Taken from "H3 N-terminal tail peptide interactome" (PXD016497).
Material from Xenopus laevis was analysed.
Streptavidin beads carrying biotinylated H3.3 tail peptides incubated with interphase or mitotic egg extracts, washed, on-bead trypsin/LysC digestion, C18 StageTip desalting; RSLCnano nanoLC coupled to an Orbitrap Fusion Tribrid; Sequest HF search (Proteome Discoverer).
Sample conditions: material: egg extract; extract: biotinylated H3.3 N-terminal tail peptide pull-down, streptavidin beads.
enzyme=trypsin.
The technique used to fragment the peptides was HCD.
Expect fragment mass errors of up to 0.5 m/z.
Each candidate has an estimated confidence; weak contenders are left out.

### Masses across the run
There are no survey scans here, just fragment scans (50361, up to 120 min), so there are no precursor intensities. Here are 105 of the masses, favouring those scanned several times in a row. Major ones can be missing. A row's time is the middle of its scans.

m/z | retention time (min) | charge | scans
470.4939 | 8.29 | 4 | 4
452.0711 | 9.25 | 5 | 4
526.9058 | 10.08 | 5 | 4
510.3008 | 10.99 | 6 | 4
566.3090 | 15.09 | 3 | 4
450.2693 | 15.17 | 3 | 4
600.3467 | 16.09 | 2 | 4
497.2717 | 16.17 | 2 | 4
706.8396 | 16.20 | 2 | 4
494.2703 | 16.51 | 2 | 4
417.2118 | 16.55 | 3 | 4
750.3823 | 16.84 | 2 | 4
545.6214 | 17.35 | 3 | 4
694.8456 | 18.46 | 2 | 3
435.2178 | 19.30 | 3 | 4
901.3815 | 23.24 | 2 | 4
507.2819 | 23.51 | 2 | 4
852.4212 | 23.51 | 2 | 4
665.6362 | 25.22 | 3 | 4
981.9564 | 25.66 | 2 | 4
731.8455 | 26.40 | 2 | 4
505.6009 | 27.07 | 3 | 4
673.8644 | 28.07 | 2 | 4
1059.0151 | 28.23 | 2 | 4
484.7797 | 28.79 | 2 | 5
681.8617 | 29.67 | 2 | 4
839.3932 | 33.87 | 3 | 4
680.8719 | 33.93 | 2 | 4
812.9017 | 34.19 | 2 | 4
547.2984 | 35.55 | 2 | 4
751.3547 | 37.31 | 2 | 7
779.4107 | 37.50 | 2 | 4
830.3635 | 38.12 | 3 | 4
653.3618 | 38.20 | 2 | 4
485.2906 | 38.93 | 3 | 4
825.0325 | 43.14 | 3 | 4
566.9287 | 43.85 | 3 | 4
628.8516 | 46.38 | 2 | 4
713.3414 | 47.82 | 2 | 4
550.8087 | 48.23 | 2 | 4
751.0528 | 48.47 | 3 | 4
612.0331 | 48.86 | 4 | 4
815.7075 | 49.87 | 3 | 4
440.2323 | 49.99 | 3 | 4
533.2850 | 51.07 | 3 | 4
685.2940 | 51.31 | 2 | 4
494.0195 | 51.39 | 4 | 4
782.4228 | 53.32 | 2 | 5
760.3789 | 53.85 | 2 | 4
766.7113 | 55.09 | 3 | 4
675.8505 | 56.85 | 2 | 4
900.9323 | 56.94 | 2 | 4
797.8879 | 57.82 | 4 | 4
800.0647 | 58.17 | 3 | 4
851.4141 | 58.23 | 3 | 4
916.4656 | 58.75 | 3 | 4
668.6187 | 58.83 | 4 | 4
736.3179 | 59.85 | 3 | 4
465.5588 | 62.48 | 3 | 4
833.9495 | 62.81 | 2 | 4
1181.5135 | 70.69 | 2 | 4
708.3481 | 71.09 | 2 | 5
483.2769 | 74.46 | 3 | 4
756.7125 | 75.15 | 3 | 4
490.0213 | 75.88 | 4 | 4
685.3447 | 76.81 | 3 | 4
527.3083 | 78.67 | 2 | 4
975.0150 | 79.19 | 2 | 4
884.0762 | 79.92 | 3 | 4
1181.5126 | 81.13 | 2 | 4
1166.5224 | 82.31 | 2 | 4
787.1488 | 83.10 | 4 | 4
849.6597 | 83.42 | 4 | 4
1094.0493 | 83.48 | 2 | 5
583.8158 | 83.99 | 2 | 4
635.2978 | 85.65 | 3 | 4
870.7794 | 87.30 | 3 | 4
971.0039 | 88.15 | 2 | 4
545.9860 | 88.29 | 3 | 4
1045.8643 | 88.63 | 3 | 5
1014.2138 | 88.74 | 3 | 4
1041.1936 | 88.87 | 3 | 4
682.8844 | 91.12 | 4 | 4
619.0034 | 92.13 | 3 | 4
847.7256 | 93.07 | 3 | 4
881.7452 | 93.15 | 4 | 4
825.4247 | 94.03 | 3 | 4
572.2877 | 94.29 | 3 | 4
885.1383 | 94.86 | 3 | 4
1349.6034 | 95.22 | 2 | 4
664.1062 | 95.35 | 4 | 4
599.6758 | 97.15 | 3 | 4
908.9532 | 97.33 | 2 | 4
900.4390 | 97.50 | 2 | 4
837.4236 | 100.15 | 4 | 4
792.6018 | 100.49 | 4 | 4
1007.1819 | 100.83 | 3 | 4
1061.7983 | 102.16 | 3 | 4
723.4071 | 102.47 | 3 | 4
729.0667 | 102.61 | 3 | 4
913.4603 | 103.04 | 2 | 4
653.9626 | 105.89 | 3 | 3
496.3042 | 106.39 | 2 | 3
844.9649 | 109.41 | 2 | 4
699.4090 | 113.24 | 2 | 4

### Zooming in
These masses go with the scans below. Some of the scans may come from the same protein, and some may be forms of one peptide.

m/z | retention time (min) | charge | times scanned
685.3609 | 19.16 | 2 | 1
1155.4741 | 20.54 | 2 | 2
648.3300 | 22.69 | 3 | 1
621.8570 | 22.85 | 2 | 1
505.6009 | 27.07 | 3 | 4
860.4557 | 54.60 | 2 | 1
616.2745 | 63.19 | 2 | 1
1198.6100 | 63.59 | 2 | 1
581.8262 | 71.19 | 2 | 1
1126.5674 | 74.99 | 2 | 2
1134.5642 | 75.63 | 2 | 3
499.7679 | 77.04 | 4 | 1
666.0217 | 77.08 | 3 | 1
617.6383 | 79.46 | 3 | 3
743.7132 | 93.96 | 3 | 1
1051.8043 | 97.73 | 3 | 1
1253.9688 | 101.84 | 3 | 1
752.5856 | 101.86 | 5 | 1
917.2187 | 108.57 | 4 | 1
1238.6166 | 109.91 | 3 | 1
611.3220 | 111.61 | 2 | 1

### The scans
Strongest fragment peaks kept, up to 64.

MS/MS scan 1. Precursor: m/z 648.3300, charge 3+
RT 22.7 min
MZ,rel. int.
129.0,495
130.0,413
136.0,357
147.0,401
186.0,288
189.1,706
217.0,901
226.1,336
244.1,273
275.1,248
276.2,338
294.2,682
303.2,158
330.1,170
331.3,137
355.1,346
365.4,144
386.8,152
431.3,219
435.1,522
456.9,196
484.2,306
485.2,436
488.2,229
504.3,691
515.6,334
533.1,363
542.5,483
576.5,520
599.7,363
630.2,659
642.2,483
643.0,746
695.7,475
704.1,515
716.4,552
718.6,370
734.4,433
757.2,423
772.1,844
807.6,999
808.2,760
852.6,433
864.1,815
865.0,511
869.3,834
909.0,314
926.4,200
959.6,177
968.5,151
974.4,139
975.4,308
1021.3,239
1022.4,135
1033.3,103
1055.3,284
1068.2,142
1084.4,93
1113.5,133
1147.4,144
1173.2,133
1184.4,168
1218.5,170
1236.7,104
Interpreted peaks:
- y1-H2O, 129.0
- y1, 147.0
- a2, 189.1
- b2, 217.0
- y2-H2O, 276.2
- y2, 294.2
- b3, 330.1
- y3, 431.3
- b8^2, 485.2
- y8^2, 488.2
- y14^3, 576.5
- b10^2 or b15^3, 599.7
- b13^2, 757.2
- y12^2, 772.1
- y13^2, 807.6
- y14^2, 864.1
- y8, 974.4
- b9, 1084.4
- b11-H2O, 1236.7
Assignment: SEIAHRFKDLGEEHFK
Confidence in the match: 99%

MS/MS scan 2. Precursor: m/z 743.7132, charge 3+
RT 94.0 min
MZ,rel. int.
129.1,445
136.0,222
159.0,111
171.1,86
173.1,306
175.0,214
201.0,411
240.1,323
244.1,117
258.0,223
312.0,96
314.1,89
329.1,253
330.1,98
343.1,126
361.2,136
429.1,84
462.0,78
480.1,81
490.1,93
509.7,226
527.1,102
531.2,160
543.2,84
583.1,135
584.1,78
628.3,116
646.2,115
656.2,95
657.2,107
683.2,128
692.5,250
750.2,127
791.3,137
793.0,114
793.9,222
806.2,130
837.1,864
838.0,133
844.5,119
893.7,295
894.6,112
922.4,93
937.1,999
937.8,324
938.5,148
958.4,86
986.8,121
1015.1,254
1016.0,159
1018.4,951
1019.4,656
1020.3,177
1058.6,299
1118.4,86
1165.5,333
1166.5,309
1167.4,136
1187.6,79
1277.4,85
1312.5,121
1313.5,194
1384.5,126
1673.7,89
Interpreted peaks:
- a2, 173.1
- y1, 175.0
- b2, 201.0
- b3, 258.0
- a4, 329.1
- y11^3, 462.0
- y8^2, 509.7
- y4, 531.2
- y5-H2O, 628.3
- y5, 646.2
- y10^2, 657.2
- y11^2, 692.5
- y12^2, 750.2
- y14^2, 837.1
- y15^2, 893.7
- y16^2, 937.1
- y17^2, 986.8
- y18^2, 1015.1
- y8, 1018.4
- y8 iso1, 1019.4
- y19^2, 1058.6
- y9, 1165.5
- y9 iso1, 1166.5
- y10, 1312.5
Assignment: LSGVSLSSDAFFPFKDNLER
Confidence in the match: 99%

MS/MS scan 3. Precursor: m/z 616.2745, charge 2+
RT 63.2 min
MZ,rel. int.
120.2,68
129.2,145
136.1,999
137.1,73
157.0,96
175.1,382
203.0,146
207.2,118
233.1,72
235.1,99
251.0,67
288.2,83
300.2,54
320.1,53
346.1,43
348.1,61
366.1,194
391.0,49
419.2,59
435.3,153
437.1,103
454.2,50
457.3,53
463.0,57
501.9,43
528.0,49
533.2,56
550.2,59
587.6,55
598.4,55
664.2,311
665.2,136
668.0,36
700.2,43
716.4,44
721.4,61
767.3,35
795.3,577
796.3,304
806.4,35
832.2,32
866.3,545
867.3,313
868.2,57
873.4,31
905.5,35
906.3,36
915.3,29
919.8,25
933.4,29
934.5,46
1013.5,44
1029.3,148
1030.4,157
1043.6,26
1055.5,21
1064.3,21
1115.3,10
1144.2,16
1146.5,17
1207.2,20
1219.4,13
Interpreted peaks:
- Imm-Y, 136.1
- y1-H2O, 157.0
- y1, 175.1
- b2, 203.0
- y2, 288.2
- b3-H2O, 348.1
- b3, 366.1
- b4-H2O, 419.2
- y3, 435.3
- b4, 437.1
- y4-NH3, 533.2
- y5, 664.2
- y5 iso1, 665.2
- y6, 795.3
- y6 iso1, 796.3
- y7, 866.3
- y7 iso1, 867.3
- y8, 1029.3
Assignment: SDYAMNDFLR
Confidence in the match: 99%

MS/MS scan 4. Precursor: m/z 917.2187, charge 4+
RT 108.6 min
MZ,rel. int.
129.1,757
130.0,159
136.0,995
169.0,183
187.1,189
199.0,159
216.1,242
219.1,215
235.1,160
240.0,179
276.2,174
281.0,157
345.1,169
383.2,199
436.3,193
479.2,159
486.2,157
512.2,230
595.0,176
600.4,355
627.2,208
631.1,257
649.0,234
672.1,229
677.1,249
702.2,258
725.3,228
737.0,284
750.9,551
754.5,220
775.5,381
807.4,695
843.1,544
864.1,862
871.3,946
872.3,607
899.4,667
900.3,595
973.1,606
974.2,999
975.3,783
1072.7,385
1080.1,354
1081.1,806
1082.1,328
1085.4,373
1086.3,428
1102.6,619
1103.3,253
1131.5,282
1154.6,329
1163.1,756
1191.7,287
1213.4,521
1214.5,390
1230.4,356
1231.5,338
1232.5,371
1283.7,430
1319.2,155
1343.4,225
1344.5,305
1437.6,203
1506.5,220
Interpreted peaks:
- y1-H2O, 129.1
- Imm-Y, 136.0
- b2, 276.2
- b5^2, 281.0
- y3, 383.2
- y7^2, 436.3
- b4-H2O, 486.2
- y4, 512.2
- y5, 627.2
- b17^3, 649.0
- b13^2, 750.9
- b14^2, 807.4
- b15^2, 864.1
- y7, 871.3
- y7 iso1, 872.3
- b16^2, 899.4
- b17^2, 973.1
- y8, 974.2
- y8 iso1, 975.3
- b9-H2O or y9-NH3, 1085.4
- y9, 1102.6
- b9, 1103.3
- b10-H2O or y10-NH3, 1213.4
- y10, 1230.4
- y11, 1343.4
- b25-H2O^2, 1437.6
- y12, 1506.5
Assignment: FKDLGEEHFKGLVLIAFSQYLQQCPFDEHVK
Confidence in the match: 99%

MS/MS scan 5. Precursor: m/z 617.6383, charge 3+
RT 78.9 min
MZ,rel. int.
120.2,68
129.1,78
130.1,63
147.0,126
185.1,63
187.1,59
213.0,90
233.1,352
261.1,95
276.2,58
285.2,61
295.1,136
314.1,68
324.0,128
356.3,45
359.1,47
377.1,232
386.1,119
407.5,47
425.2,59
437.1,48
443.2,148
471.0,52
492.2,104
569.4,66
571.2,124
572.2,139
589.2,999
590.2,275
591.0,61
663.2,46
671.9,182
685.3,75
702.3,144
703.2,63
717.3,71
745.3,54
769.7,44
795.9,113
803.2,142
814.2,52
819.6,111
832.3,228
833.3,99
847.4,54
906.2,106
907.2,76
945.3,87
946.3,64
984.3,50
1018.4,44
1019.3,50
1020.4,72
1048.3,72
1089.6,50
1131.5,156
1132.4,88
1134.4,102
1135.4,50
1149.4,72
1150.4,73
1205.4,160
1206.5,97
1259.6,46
Interpreted peaks:
- y1-H2O, 129.1
- y1, 147.0
- a2, 233.1
- b2, 261.1
- y2, 276.2
- y5^2, 295.1
- b5^2, 324.0
- y3, 377.1
- y4, 492.2
- y5-H2O, 571.2
- y5-NH3, 572.2
- y5, 589.2
- y5 iso1, 590.2
- y12^2, 671.9
- y6-NH3, 685.3
- y6, 702.3
- y6 iso1, 703.2
- b6, 717.3
- y13^2, 745.3
- y14^2, 795.9
- y7, 803.2
- b7, 832.3
- b7 iso1, 833.3
- y8, 906.2
- y8 iso1, 907.2
- b8, 945.3
- b8 iso1, 946.3
- y9, 1019.3
- b9, 1048.3
- b10-H2O, 1131.5
- b10-H2O iso1, 1132.4
- y10, 1134.4
- y10 iso1, 1135.4
- b10, 1149.4
- y11, 1205.4
- y11 iso1, 1206.5
Assignment: LFTFHADICTLPDTEK
Confidence in the match: 99%

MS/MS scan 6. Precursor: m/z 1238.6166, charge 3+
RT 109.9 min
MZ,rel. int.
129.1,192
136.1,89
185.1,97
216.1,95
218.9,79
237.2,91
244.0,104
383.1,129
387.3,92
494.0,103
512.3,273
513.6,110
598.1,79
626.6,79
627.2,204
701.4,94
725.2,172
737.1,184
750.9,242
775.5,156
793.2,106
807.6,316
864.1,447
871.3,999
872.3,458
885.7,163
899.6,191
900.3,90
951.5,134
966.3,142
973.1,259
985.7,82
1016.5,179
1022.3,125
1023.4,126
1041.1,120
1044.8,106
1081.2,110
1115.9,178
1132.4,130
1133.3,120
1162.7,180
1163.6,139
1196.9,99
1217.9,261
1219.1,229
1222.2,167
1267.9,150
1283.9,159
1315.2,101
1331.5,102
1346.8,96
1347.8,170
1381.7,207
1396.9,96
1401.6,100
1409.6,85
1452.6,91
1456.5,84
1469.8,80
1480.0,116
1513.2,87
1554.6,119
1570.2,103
Relative to scan 4, the neutral mass is about 47.98 Da heavier. Recurring here: that scan's b14^2, b15^2, b16^2, b17^2, y3, y4, y5 and y7. Shifted by that mass: scan 4's y8 to 1022.3, y12 to 1554.6.
Interpreted peaks:
- y1-H2O, 129.1
- Imm-Y, 136.1
- y3, 383.1
- y4, 512.3
- y5, 627.2
- b13^2, 750.9
- b14^2, 807.6
- b15^2, 864.1
- y7, 871.3
- y7 iso1, 872.3
- b16^2, 899.6
- b17^2, 973.1
- b18^2, 1016.5
- y8, 1022.3
- y9-H2O, 1132.4
- b23^2, 1346.8
- b12, 1401.6
- y25^2, 1513.2
- y12, 1554.6
Assignment: FKDLGEEHFKGLVLIAFSQYLQQC[Trioxidation]PFDEHVK
Confidence in the match: 90%

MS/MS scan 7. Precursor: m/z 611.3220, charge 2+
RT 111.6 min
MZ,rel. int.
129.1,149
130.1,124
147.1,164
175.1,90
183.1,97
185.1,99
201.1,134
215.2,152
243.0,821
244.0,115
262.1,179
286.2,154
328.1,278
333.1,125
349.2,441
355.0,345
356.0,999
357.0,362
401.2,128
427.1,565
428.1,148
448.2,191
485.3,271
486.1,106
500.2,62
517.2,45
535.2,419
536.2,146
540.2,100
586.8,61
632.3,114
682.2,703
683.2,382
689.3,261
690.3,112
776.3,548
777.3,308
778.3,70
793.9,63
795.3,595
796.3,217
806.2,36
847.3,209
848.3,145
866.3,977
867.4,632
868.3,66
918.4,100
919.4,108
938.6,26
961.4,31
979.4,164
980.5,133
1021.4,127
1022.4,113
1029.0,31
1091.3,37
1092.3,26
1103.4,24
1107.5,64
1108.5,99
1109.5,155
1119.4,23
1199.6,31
Interpreted peaks:
- y1, 147.1
- a2, 215.2
- b2, 243.0
- y2, 262.1
- a3, 328.1
- y3, 349.2
- b3, 356.0
- b4, 427.1
- b4 iso1, 428.1
- y4, 448.2
- y5-H2O, 517.2
- y5, 535.2
- y5 iso1, 536.2
- b5, 540.2
- y6, 682.2
- y6 iso1, 683.2
- y7, 795.3
- y7 iso1, 796.3
- y8, 866.3
- y8 iso1, 867.4
- y9-H2O, 961.4
- y9, 979.4
- y10, 1108.5
Assignment: [Acetyl]-AEIALFSVSDK
Confidence in the match: 99%

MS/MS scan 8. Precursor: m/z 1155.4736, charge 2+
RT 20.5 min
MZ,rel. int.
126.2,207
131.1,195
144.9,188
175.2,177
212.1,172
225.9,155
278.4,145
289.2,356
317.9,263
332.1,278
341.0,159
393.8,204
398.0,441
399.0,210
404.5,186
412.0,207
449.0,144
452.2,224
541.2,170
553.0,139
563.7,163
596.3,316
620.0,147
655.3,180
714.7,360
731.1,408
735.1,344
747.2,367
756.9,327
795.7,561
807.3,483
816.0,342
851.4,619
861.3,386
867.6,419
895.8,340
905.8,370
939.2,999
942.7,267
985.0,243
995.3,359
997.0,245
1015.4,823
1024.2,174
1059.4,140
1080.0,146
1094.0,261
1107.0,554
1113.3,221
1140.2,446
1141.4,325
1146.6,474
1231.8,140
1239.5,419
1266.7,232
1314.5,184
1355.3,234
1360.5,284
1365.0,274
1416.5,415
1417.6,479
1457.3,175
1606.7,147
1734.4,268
Interpreted peaks:
- y1 or b2, 175.2
- y3 or b4, 289.2
- y4, 452.2
- y6, 596.3
- y21^2, 867.6
- y22^2, 895.8
- y23^2, 939.2
- y13, 995.3
- precursor-H2O^2, 1146.6
- y18, 1416.5
Assignment: SSGGSGSGPYGGGYGSGGGGGGGGSYGGR
Confidence in the match: 90%

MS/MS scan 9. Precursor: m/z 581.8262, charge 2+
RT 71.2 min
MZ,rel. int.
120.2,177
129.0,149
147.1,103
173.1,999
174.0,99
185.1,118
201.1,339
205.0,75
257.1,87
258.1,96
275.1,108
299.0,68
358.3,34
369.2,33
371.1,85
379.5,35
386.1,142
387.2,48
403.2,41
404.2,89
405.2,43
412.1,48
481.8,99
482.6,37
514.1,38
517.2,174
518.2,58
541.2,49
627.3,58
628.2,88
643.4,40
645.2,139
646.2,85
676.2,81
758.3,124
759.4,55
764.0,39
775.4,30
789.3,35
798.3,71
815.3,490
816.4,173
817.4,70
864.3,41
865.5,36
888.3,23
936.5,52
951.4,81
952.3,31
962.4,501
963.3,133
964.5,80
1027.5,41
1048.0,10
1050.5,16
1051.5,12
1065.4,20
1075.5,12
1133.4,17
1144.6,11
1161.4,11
Interpreted peaks:
- Imm-F, 120.2
- y1-H2O, 129.0
- y1, 147.1
- a2, 173.1
- b2, 201.1
- y2-H2O, 257.1
- y2-NH3, 258.1
- y2, 275.1
- y6^2, 379.5
- y3-H2O, 386.1
- y3, 404.2
- y8^2, 481.8
- y4, 517.2
- y5-H2O, 627.3
- b6-H2O or y5-NH3, 628.2
- y5, 645.2
- y6, 758.3
- y7-NH3, 798.3
- y7, 815.3
- y7 iso1, 816.4
- b8, 888.3
- y8, 962.4
- y8 iso1, 963.3
Assignment: SLFGLQLEQK
Confidence in the match: 99%

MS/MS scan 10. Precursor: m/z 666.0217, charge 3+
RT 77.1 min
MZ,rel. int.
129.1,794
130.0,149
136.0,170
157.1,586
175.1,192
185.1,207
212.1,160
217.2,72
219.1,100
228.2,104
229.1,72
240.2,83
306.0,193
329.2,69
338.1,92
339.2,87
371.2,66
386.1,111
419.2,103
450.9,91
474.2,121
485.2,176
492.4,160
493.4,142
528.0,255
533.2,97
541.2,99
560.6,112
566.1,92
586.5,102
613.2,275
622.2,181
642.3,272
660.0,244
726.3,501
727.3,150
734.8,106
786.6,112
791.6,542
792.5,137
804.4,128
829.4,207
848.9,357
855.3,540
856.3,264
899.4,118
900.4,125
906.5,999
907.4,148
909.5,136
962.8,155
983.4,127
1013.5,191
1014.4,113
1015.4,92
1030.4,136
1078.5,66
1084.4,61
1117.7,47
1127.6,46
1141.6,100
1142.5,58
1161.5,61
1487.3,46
Interpreted peaks:
- Imm-Y, 136.0
- a2, 157.1
- y1, 175.1
- b2, 185.1
- y2, 338.1
- b8^2, 450.9
- y3, 485.2
- y7^2, 492.4
- y12^3, 528.0
- y4, 613.2
- y15^3, 642.3
- precursor-H2O^3, 660.0
- y5, 726.3
- y5 iso1, 727.3
- y11^2, 734.8
- y12^2, 791.6
- y13^2, 848.9
- y6, 855.3
- y6 iso1, 856.3
- b8, 900.4
- y14^2, 906.5
- y15^2, 962.8
- y7, 983.4
- b9, 1013.5
- b9 iso1, 1014.4
- y8-H2O, 1078.5
- b10, 1141.6
- b10 iso1, 1142.5
Assignment: ALDDIRESIKELQFYR
Confidence in the match: 99%

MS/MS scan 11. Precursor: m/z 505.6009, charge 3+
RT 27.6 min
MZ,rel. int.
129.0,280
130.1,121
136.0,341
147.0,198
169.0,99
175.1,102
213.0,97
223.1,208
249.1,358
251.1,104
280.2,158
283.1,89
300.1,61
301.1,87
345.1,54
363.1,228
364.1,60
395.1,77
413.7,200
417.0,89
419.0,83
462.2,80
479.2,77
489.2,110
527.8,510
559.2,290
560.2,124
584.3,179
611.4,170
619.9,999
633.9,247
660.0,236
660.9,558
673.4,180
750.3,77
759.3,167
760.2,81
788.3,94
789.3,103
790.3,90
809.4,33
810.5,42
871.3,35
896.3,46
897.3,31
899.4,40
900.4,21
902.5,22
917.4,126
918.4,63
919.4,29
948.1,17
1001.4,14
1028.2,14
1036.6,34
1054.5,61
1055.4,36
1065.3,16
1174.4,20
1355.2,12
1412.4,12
Interpreted peaks:
- y1-H2O, 129.0
- y1, 147.0
- b2, 249.1
- y5^2, 280.2
- y3-H2O, 345.1
- y3, 363.1
- y7^2, 395.1
- y4, 462.2
- b8^2, 479.2
- y9^2, 527.8
- y5, 559.2
- y5 iso1, 560.2
- y10^2, 584.3
- b11-H2O^2, 611.4
- b11^2, 619.9
- y11^2, 633.9
- y7, 788.3
- y8-H2O, 899.4
- y8, 917.4
- y8 iso1, 918.4
- y9, 1054.5
- y9 iso1, 1055.4
Assignment: LC[Dioxidation]VLHEKTPVSEK
Confidence in the match: 90%

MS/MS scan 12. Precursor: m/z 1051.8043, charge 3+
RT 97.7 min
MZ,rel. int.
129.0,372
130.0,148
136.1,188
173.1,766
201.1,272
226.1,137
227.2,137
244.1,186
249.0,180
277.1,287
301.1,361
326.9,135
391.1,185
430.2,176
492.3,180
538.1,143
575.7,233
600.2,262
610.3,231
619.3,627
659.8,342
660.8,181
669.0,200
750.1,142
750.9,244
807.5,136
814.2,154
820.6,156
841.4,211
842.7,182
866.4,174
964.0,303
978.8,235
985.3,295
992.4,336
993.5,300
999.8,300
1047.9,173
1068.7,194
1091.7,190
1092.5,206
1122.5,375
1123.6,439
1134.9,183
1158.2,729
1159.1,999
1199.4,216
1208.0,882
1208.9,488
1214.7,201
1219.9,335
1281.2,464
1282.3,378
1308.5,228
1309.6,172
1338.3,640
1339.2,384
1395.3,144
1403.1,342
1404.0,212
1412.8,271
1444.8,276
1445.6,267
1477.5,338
Interpreted peaks:
- y1-H2O, 129.0
- a2, 173.1
- b2, 201.1
- y2-H2O, 226.1
- y2-NH3, 227.2
- y2, 244.1
- y3, 301.1
- y4, 430.2
- y6, 600.2
- b13^2, 750.9
- y27^3, 985.3
- y21^2, 1123.6
- y22^2, 1159.1
- y27^2, 1477.5
Assignment: TVM[Oxidation]ENFVAFVDKCCAADDKEACFAVEGPK
Confidence in the match: 90%

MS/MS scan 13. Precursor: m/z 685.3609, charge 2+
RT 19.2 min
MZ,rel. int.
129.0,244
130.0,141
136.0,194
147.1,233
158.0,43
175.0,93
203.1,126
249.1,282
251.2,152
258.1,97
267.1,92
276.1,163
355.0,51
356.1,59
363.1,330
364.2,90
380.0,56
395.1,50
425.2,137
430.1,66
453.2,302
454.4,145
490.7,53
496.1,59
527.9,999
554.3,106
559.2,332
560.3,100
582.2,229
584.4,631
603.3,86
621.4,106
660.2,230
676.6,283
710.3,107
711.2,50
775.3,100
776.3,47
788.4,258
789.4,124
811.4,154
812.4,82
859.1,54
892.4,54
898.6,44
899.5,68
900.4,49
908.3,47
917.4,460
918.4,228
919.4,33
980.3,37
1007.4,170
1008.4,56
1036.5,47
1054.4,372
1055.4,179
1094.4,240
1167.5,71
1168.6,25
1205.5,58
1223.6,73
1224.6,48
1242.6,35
Relative to scan 11, the neutral mass is about 145.07 Da lighter. Recurring here: that scan's y1, y3, y5, y7, y8, y9, y9^2 and y10^2.
Interpreted peaks:
- y1-H2O, 129.0
- y1, 147.1
- a2, 175.0
- b2, 203.1
- y2-H2O, 258.1
- y2, 276.1
- y3, 363.1
- y3 iso1, 364.2
- a4, 425.2
- b4, 453.2
- y9^2, 527.9
- a5, 554.3
- y5, 559.2
- y5 iso1, 560.3
- b5, 582.2
- y10^2, 584.4
- y6, 660.2
- precursor-H2O^2, 676.6
- b6, 710.3
- b6 iso1, 711.2
- y7, 788.4
- y7 iso1, 789.4
- b7, 811.4
- b7 iso1, 812.4
- y8-H2O, 899.5
- b8, 908.3
- y8, 917.4
- y8 iso1, 918.4
- b9, 1007.4
- b9 iso1, 1008.4
- y9-H2O, 1036.5
- y9, 1054.4
- y9 iso1, 1055.4
- b10, 1094.4
- y10, 1167.5
- y10 iso1, 1168.6
- b11-H2O, 1205.5
- b11, 1223.6
- b11 iso1, 1224.6
Assignment: CVLHEKTPVSEK
Confidence in the match: 99%

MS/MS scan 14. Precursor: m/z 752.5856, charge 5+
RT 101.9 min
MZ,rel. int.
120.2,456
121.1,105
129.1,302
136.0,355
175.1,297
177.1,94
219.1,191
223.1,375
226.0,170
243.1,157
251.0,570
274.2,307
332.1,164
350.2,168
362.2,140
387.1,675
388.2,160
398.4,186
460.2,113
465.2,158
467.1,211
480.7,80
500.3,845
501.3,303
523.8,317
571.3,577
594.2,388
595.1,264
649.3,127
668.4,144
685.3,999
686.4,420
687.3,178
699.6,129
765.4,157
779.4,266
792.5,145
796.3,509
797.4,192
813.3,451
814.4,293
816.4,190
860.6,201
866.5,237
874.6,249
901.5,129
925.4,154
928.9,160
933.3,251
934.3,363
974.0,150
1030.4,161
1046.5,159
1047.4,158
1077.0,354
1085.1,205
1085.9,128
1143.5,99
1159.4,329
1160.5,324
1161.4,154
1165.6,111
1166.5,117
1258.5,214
Interpreted peaks:
- Imm-F, 120.2
- Imm-Y, 136.0
- y1, 175.1
- a2, 223.1
- b2, 251.0
- y2, 274.2
- b3-H2O, 332.1
- b3, 350.2
- y3, 387.1
- y3 iso1, 388.2
- b4, 465.2
- b8^2, 467.1
- y8^2, 480.7
- y4, 500.3
- y4 iso1, 501.3
- b9^2, 523.8
- y5, 571.3
- b5, 594.2
- y6-NH3, 668.4
- y6, 685.3
- y6 iso1, 686.4
- b13^2, 765.4
- y7, 813.3
- y7 iso1, 814.4
- b15^2, 874.6
- b8, 933.3
- b9, 1046.5
- b10, 1159.4
Assignment: HLVDEPQNLIKQNCDQFEKLGEYGFQNALIVR
Confidence in the match: 99%

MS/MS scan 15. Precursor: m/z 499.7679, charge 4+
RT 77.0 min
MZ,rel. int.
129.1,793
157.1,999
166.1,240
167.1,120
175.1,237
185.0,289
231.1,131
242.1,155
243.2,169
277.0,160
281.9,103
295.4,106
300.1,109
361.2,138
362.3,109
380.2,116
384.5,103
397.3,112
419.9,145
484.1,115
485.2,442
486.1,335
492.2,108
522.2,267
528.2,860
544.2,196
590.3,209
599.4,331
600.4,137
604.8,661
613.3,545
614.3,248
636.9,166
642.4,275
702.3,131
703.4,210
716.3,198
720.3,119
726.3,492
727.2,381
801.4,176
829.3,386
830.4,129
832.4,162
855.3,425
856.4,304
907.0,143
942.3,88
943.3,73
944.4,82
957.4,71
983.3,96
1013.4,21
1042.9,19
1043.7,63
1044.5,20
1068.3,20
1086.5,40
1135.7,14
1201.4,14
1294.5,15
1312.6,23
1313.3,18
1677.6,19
Same neutral mass as scan 10, at another charge and at about the same time. Recurring here: scan 10's y1, y3, y4, y5, y6, y7, y7^2 and y15^3.
Interpreted peaks:
- a2, 157.1
- y1, 175.1
- b2, 185.0
- y3^2, 243.2
- b3, 300.1
- y3, 485.2
- y7^2, 492.2
- b5, 528.2
- y14^3, 604.8
- y4, 613.3
- y4 iso1, 614.3
- y15^3, 642.4
- y5, 726.3
- y6, 855.3
- y7, 983.3
- b9, 1013.4
- y10, 1312.6
Assignment: ALDDIRESIKELQFYR
Confidence in the match: 99%

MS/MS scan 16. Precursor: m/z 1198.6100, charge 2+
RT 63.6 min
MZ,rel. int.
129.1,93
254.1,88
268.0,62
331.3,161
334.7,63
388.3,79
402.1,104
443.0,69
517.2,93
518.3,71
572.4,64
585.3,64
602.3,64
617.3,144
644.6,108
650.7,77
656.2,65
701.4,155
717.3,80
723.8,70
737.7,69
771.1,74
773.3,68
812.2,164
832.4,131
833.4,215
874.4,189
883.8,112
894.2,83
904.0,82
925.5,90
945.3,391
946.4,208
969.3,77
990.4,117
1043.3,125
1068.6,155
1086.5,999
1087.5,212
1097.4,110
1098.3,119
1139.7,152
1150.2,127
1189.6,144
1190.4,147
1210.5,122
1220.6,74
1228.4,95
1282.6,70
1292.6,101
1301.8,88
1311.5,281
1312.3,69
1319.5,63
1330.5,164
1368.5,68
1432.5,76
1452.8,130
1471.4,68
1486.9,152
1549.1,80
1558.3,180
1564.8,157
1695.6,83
Against scan 5, this peptide measures about 545.31 Da heavier. Shared peaks include scan 5's b6, b7 and b8. Moved by the same mass: scan 5's y9 to 1564.8 (y13 here).
Interpreted peaks:
- y3, 388.3
- y5, 644.6
- y11^2, 650.7
- b6, 717.3
- y6, 773.3
- b14^2, 812.2
- b7, 832.4
- y7, 874.4
- b8, 945.3
- b8 iso1, 946.4
- y9, 1086.5
- y9 iso1, 1087.5
- precursor-H2O^2, 1189.6
- precursor-NH3^2, 1190.4
- b11-H2O, 1292.6
- y13, 1564.8
Assignment: LFTFHADIC[Trioxidation]TLPDTEKQIKK
Confidence in the match: 85%
Other contenders: something else - 15%

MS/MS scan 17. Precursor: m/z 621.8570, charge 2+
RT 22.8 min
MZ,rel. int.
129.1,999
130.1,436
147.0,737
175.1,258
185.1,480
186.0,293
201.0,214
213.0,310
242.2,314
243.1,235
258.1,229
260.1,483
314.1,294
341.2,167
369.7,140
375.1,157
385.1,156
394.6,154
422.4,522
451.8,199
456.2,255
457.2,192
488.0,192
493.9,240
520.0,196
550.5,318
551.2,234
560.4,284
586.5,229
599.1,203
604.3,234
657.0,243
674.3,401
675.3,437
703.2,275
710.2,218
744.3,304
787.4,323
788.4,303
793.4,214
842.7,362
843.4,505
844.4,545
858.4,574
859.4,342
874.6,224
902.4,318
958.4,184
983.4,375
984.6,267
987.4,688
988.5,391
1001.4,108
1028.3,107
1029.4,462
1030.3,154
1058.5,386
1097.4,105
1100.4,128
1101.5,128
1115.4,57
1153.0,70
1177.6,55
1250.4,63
Interpreted peaks:
- y1, 147.0
- y2, 260.1
- y3, 375.1
- b4, 385.1
- b5, 456.2
- b6-H2O, 551.2
- y5, 560.4
- y11^2, 586.5
- y6, 674.3
- y7, 787.4
- y8, 858.4
- y8 iso1, 859.4
- b10, 983.4
- b10 iso1, 984.6
- y9, 987.4
- y9 iso1, 988.5
- y10, 1100.4
Assignment: AAIEALNGKDIK
Confidence in the match: 99%

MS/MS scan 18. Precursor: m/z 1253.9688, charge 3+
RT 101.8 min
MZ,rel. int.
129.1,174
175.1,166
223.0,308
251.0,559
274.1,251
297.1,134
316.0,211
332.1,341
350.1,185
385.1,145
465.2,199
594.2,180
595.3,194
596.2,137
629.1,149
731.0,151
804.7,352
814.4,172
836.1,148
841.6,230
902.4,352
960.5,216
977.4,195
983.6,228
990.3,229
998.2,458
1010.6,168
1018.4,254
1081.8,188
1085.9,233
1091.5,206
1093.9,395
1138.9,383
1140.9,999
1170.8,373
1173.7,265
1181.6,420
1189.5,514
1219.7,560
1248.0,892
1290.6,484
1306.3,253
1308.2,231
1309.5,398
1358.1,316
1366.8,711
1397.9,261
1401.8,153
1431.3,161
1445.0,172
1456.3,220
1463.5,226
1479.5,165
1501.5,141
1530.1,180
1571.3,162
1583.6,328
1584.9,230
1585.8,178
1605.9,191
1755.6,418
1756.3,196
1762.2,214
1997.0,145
Interpreted peaks:
- y1, 175.1
- a2, 223.0
- b2, 251.0
- y2, 274.1
- b3-H2O, 332.1
- b3, 350.1
- b4, 465.2
- b5, 594.2
- y14^2, 804.7
- y8, 960.5
- b19^2, 1140.9
- y30^3, 1170.8
- precursor-H2O^3, 1248.0
- b22^2, 1290.6
- y11, 1309.5
- y23^2, 1358.1
- y12, 1366.8
- y13, 1479.5
- y27^2, 1583.6
- y30^2, 1755.6
Assignment: HLVDEPQNLIKQNCDQ[Deamidated]FEKLGEYGFQNALIVR
Confidence in the match: 15%
Other contenders: HLVDEPQNLIKQNCDQFEKLGEYGFQNALIVR isolated at M+1 - 15%; HLVDEPQNLIKQN[Deamidated]CDQFEKLGEYGFQNALIVR - 15%; HLVDEPQNLIKQ[Deamidated]NCDQFEKLGEYGFQNALIVR - 15%; something else - 40%

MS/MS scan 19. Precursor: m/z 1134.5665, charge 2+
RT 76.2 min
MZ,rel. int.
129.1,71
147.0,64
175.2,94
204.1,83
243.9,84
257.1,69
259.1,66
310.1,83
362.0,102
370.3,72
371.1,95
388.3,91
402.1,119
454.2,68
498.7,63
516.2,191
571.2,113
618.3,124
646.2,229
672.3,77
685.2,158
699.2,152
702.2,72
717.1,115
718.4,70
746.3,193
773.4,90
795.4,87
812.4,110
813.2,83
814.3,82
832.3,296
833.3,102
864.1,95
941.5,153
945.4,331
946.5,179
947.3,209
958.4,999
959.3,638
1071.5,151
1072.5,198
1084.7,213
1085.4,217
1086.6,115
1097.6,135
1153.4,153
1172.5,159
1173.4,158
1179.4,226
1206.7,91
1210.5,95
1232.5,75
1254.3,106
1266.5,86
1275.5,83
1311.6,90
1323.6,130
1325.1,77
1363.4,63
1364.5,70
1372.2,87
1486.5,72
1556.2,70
Against scan 16, this peptide measures about 128.09 Da lighter. Recurring here: that scan's b7 and b8. Shifted by that mass: scan 16's y5 to 516.2 (y4 here), y7 to 746.3 (y6 here), y9 to 958.4 (y8 here).
Interpreted peaks:
- y1-H2O, 129.1
- y1, 147.0
- b3, 362.0
- y3-H2O, 370.3
- y3-NH3, 371.1
- y3, 388.3
- y4, 516.2
- a5, 618.3
- b5, 646.2
- b6-H2O, 699.2
- y6, 746.3
- b14^2 or y14^2, 812.4
- b7, 832.3
- b7 iso1, 833.3
- b8, 945.4
- b8 iso1, 946.5
- y8, 958.4
- y8 iso1, 959.3
- y9, 1071.5
- y10, 1172.5
- b10-H2O, 1179.4
- y11, 1323.6
Assignment: LFTFHADIC[Trioxidation]TLPDTEKQIK
Confidence in the match: 90%

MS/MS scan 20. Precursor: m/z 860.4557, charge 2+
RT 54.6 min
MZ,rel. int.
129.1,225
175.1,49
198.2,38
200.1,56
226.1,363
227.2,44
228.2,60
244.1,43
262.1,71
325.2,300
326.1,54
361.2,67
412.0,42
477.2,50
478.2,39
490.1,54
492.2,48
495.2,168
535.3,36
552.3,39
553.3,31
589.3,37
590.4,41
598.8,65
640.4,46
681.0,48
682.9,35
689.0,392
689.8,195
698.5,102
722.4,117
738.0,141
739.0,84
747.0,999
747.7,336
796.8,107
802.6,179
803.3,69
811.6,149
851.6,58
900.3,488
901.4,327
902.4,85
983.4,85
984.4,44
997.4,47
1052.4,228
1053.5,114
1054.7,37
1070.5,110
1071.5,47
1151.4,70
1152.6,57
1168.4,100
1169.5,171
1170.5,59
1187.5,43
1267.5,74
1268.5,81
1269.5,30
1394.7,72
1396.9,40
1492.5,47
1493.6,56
Interpreted peaks:
- y1, 175.1
- a2, 200.1
- b2, 228.2
- y2-H2O, 244.1
- y2, 262.1
- b3, 325.2
- y3, 361.2
- y4, 490.1
- y9-H3PO4^2, 492.2
- b5-NH3, 535.3
- b5, 552.3
- y5, 589.3
- b13-H3PO4^2, 681.0
- y12^2, 698.5
- b7-H3PO4, 722.4
- y13-H2O^2, 738.0
- y13^2, 747.0
- y14-H3PO4^2, 747.7
- y14^2, 796.8
- precursor-H3PO4^2, 811.6
- y8, 900.3
- y8 iso1, 901.4
- y9-H3PO4, 983.4
- y9-H3PO4 iso1, 984.4
- y10-H3PO4, 1070.5
- y10-H3PO4 iso1, 1071.5
- y10-NH3, 1151.4
- y10-NH3 iso1, 1152.6
- y10, 1168.4
- y11-H3PO4, 1169.5
- y11-H3PO4 iso1, 1170.5
- y11, 1267.5
- y13-H3PO4, 1394.7
- y13, 1492.5
- y14-H3PO4, 1493.6
Assignment: KVPQVST[Phospho]PTLVEVSR
Confidence in the match: 85%
Other contenders: KVPQVS[Phospho]TPTLVEVSR - 10%
These differ only in where the modification sits.

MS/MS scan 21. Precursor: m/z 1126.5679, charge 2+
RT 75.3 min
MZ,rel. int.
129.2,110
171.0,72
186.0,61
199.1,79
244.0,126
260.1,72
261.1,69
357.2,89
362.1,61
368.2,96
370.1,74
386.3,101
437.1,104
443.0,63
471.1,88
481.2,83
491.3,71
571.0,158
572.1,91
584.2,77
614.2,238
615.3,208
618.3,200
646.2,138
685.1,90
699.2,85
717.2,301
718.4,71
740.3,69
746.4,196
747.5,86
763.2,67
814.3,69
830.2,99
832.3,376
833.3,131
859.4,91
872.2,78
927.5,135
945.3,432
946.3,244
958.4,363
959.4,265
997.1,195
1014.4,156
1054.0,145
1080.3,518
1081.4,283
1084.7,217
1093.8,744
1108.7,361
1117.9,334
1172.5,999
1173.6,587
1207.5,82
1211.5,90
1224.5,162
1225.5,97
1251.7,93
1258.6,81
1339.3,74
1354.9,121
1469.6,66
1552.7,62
Relative to scan 19, the neutral mass is about 16.00 Da lighter. The peaks in common include that scan's b3, b5, b7, b8, y6, y8 and y10.
Interpreted peaks:
- b2-NH3, 244.0
- y2, 260.1
- b2, 261.1
- b3, 362.1
- y3-H2O, 370.1
- a4, 481.2
- b4-H2O, 491.3
- a5, 618.3
- b5, 646.2
- b6-H2O, 699.2
- b6, 717.2
- b6 iso1, 718.4
- y6, 746.4
- y6 iso1, 747.5
- b7-H2O, 814.3
- b7, 832.3
- b7 iso1, 833.3
- b8, 945.3
- b8 iso1, 946.3
- y8, 958.4
- y8 iso1, 959.4
- b9, 1080.3
- b9 iso1, 1081.4
- precursor-H2O^2, 1117.9
- y10, 1172.5
- y10 iso1, 1173.6
Assignment: LFTFHADIC[Dioxidation]TLPDTEKQIK
Confidence in the match: 90%

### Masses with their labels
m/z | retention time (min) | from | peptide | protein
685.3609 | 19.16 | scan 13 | CVLHEKTPVSEK | ALB of Bos taurus, a contaminant
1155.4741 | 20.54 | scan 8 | SSGGSGSGPYGGGYGSGGGGGGGGSYGGR | Heterogeneous nuclear ribonucleoprotein A3 homolog 1 (P51968)
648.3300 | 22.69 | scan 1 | SEIAHRFKDLGEEHFK | ALB of Bos taurus, a contaminant
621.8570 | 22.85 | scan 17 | AAIEALNGKDIK | RNA-binding protein 14 (Q7ZWW0)
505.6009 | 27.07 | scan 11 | LC[Dioxidation]VLHEKTPVSEK | ALB of Bos taurus, a contaminant
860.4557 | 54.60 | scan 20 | KVPQVST[Phospho]PTLVEVSR (site uncertain) | ALB of Bos taurus, a contaminant
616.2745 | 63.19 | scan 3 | SDYAMNDFLR | RNA-binding protein 14 (Q7ZWW0)
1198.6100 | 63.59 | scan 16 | LFTFHADIC[Trioxidation]TLPDTEKQIKK | ALB of Bos taurus, a contaminant
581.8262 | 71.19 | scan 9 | SLFGLQLEQK | atic.L
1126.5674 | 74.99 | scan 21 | LFTFHADIC[Dioxidation]TLPDTEKQIK | ALB of Bos taurus, a contaminant
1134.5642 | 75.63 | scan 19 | LFTFHADIC[Trioxidation]TLPDTEKQIK | ALB of Bos taurus, a contaminant
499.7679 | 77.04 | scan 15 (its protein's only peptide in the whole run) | ALDDIRESIKELQFYR | Oligoribonuclease, mitochondrial (Q5PPS2) (rests on one peptide)
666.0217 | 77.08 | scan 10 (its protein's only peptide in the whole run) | ALDDIRESIKELQFYR | Oligoribonuclease, mitochondrial (Q5PPS2) (rests on one peptide)
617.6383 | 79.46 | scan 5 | LFTFHADICTLPDTEK | ALB of Bos taurus, a contaminant
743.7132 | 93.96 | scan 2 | LSGVSLSSDAFFPFKDNLER | atic.L
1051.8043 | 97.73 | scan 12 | TVM[Oxidation]ENFVAFVDKCCAADDKEACFAVEGPK | ALB of Bos taurus, a contaminant
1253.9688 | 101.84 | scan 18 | HLVDEPQNLIKQNCDQ[Deamidated]FEKLGEYGFQNALIVR (only a guess) | ALB of Bos taurus, a contaminant, if the peptide is right
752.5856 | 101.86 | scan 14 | HLVDEPQNLIKQNCDQFEKLGEYGFQNALIVR | ALB of Bos taurus, a contaminant
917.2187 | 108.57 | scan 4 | FKDLGEEHFKGLVLIAFSQYLQQCPFDEHVK | ALB of Bos taurus, a contaminant
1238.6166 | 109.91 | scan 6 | FKDLGEEHFKGLVLIAFSQYLQQC[Trioxidation]PFDEHVK | ALB of Bos taurus, a contaminant
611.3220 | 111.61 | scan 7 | [Acetyl]-AEIALFSVSDK | atic.L

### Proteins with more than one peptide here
- Scans 1, 4, 5, 6, 11, 12, 13, 14, 16, 19, 20 and 21: 10 peptides of Albumin (ALB, P02769, Bos taurus), a common contaminant. These scans cover residues 29-65, 402-433, 437-451, 483-495, 529-548 and 569-597 of its 607 residues. Scan 18 may belong here too.
- Scans 2, 7 and 9: 3 peptides of Bifunctional purine biosynthesis protein ATIC (atic.L, Q3KQ54). These scans cover residues 2-12, 378-387 and 528-547 of its 589 residues.
- Scans 3 and 17: 2 peptides of RNA-binding protein 14 (LOC398498, Q7ZWW0). These scans cover residues 192-203 and 510-519 of its 531 residues.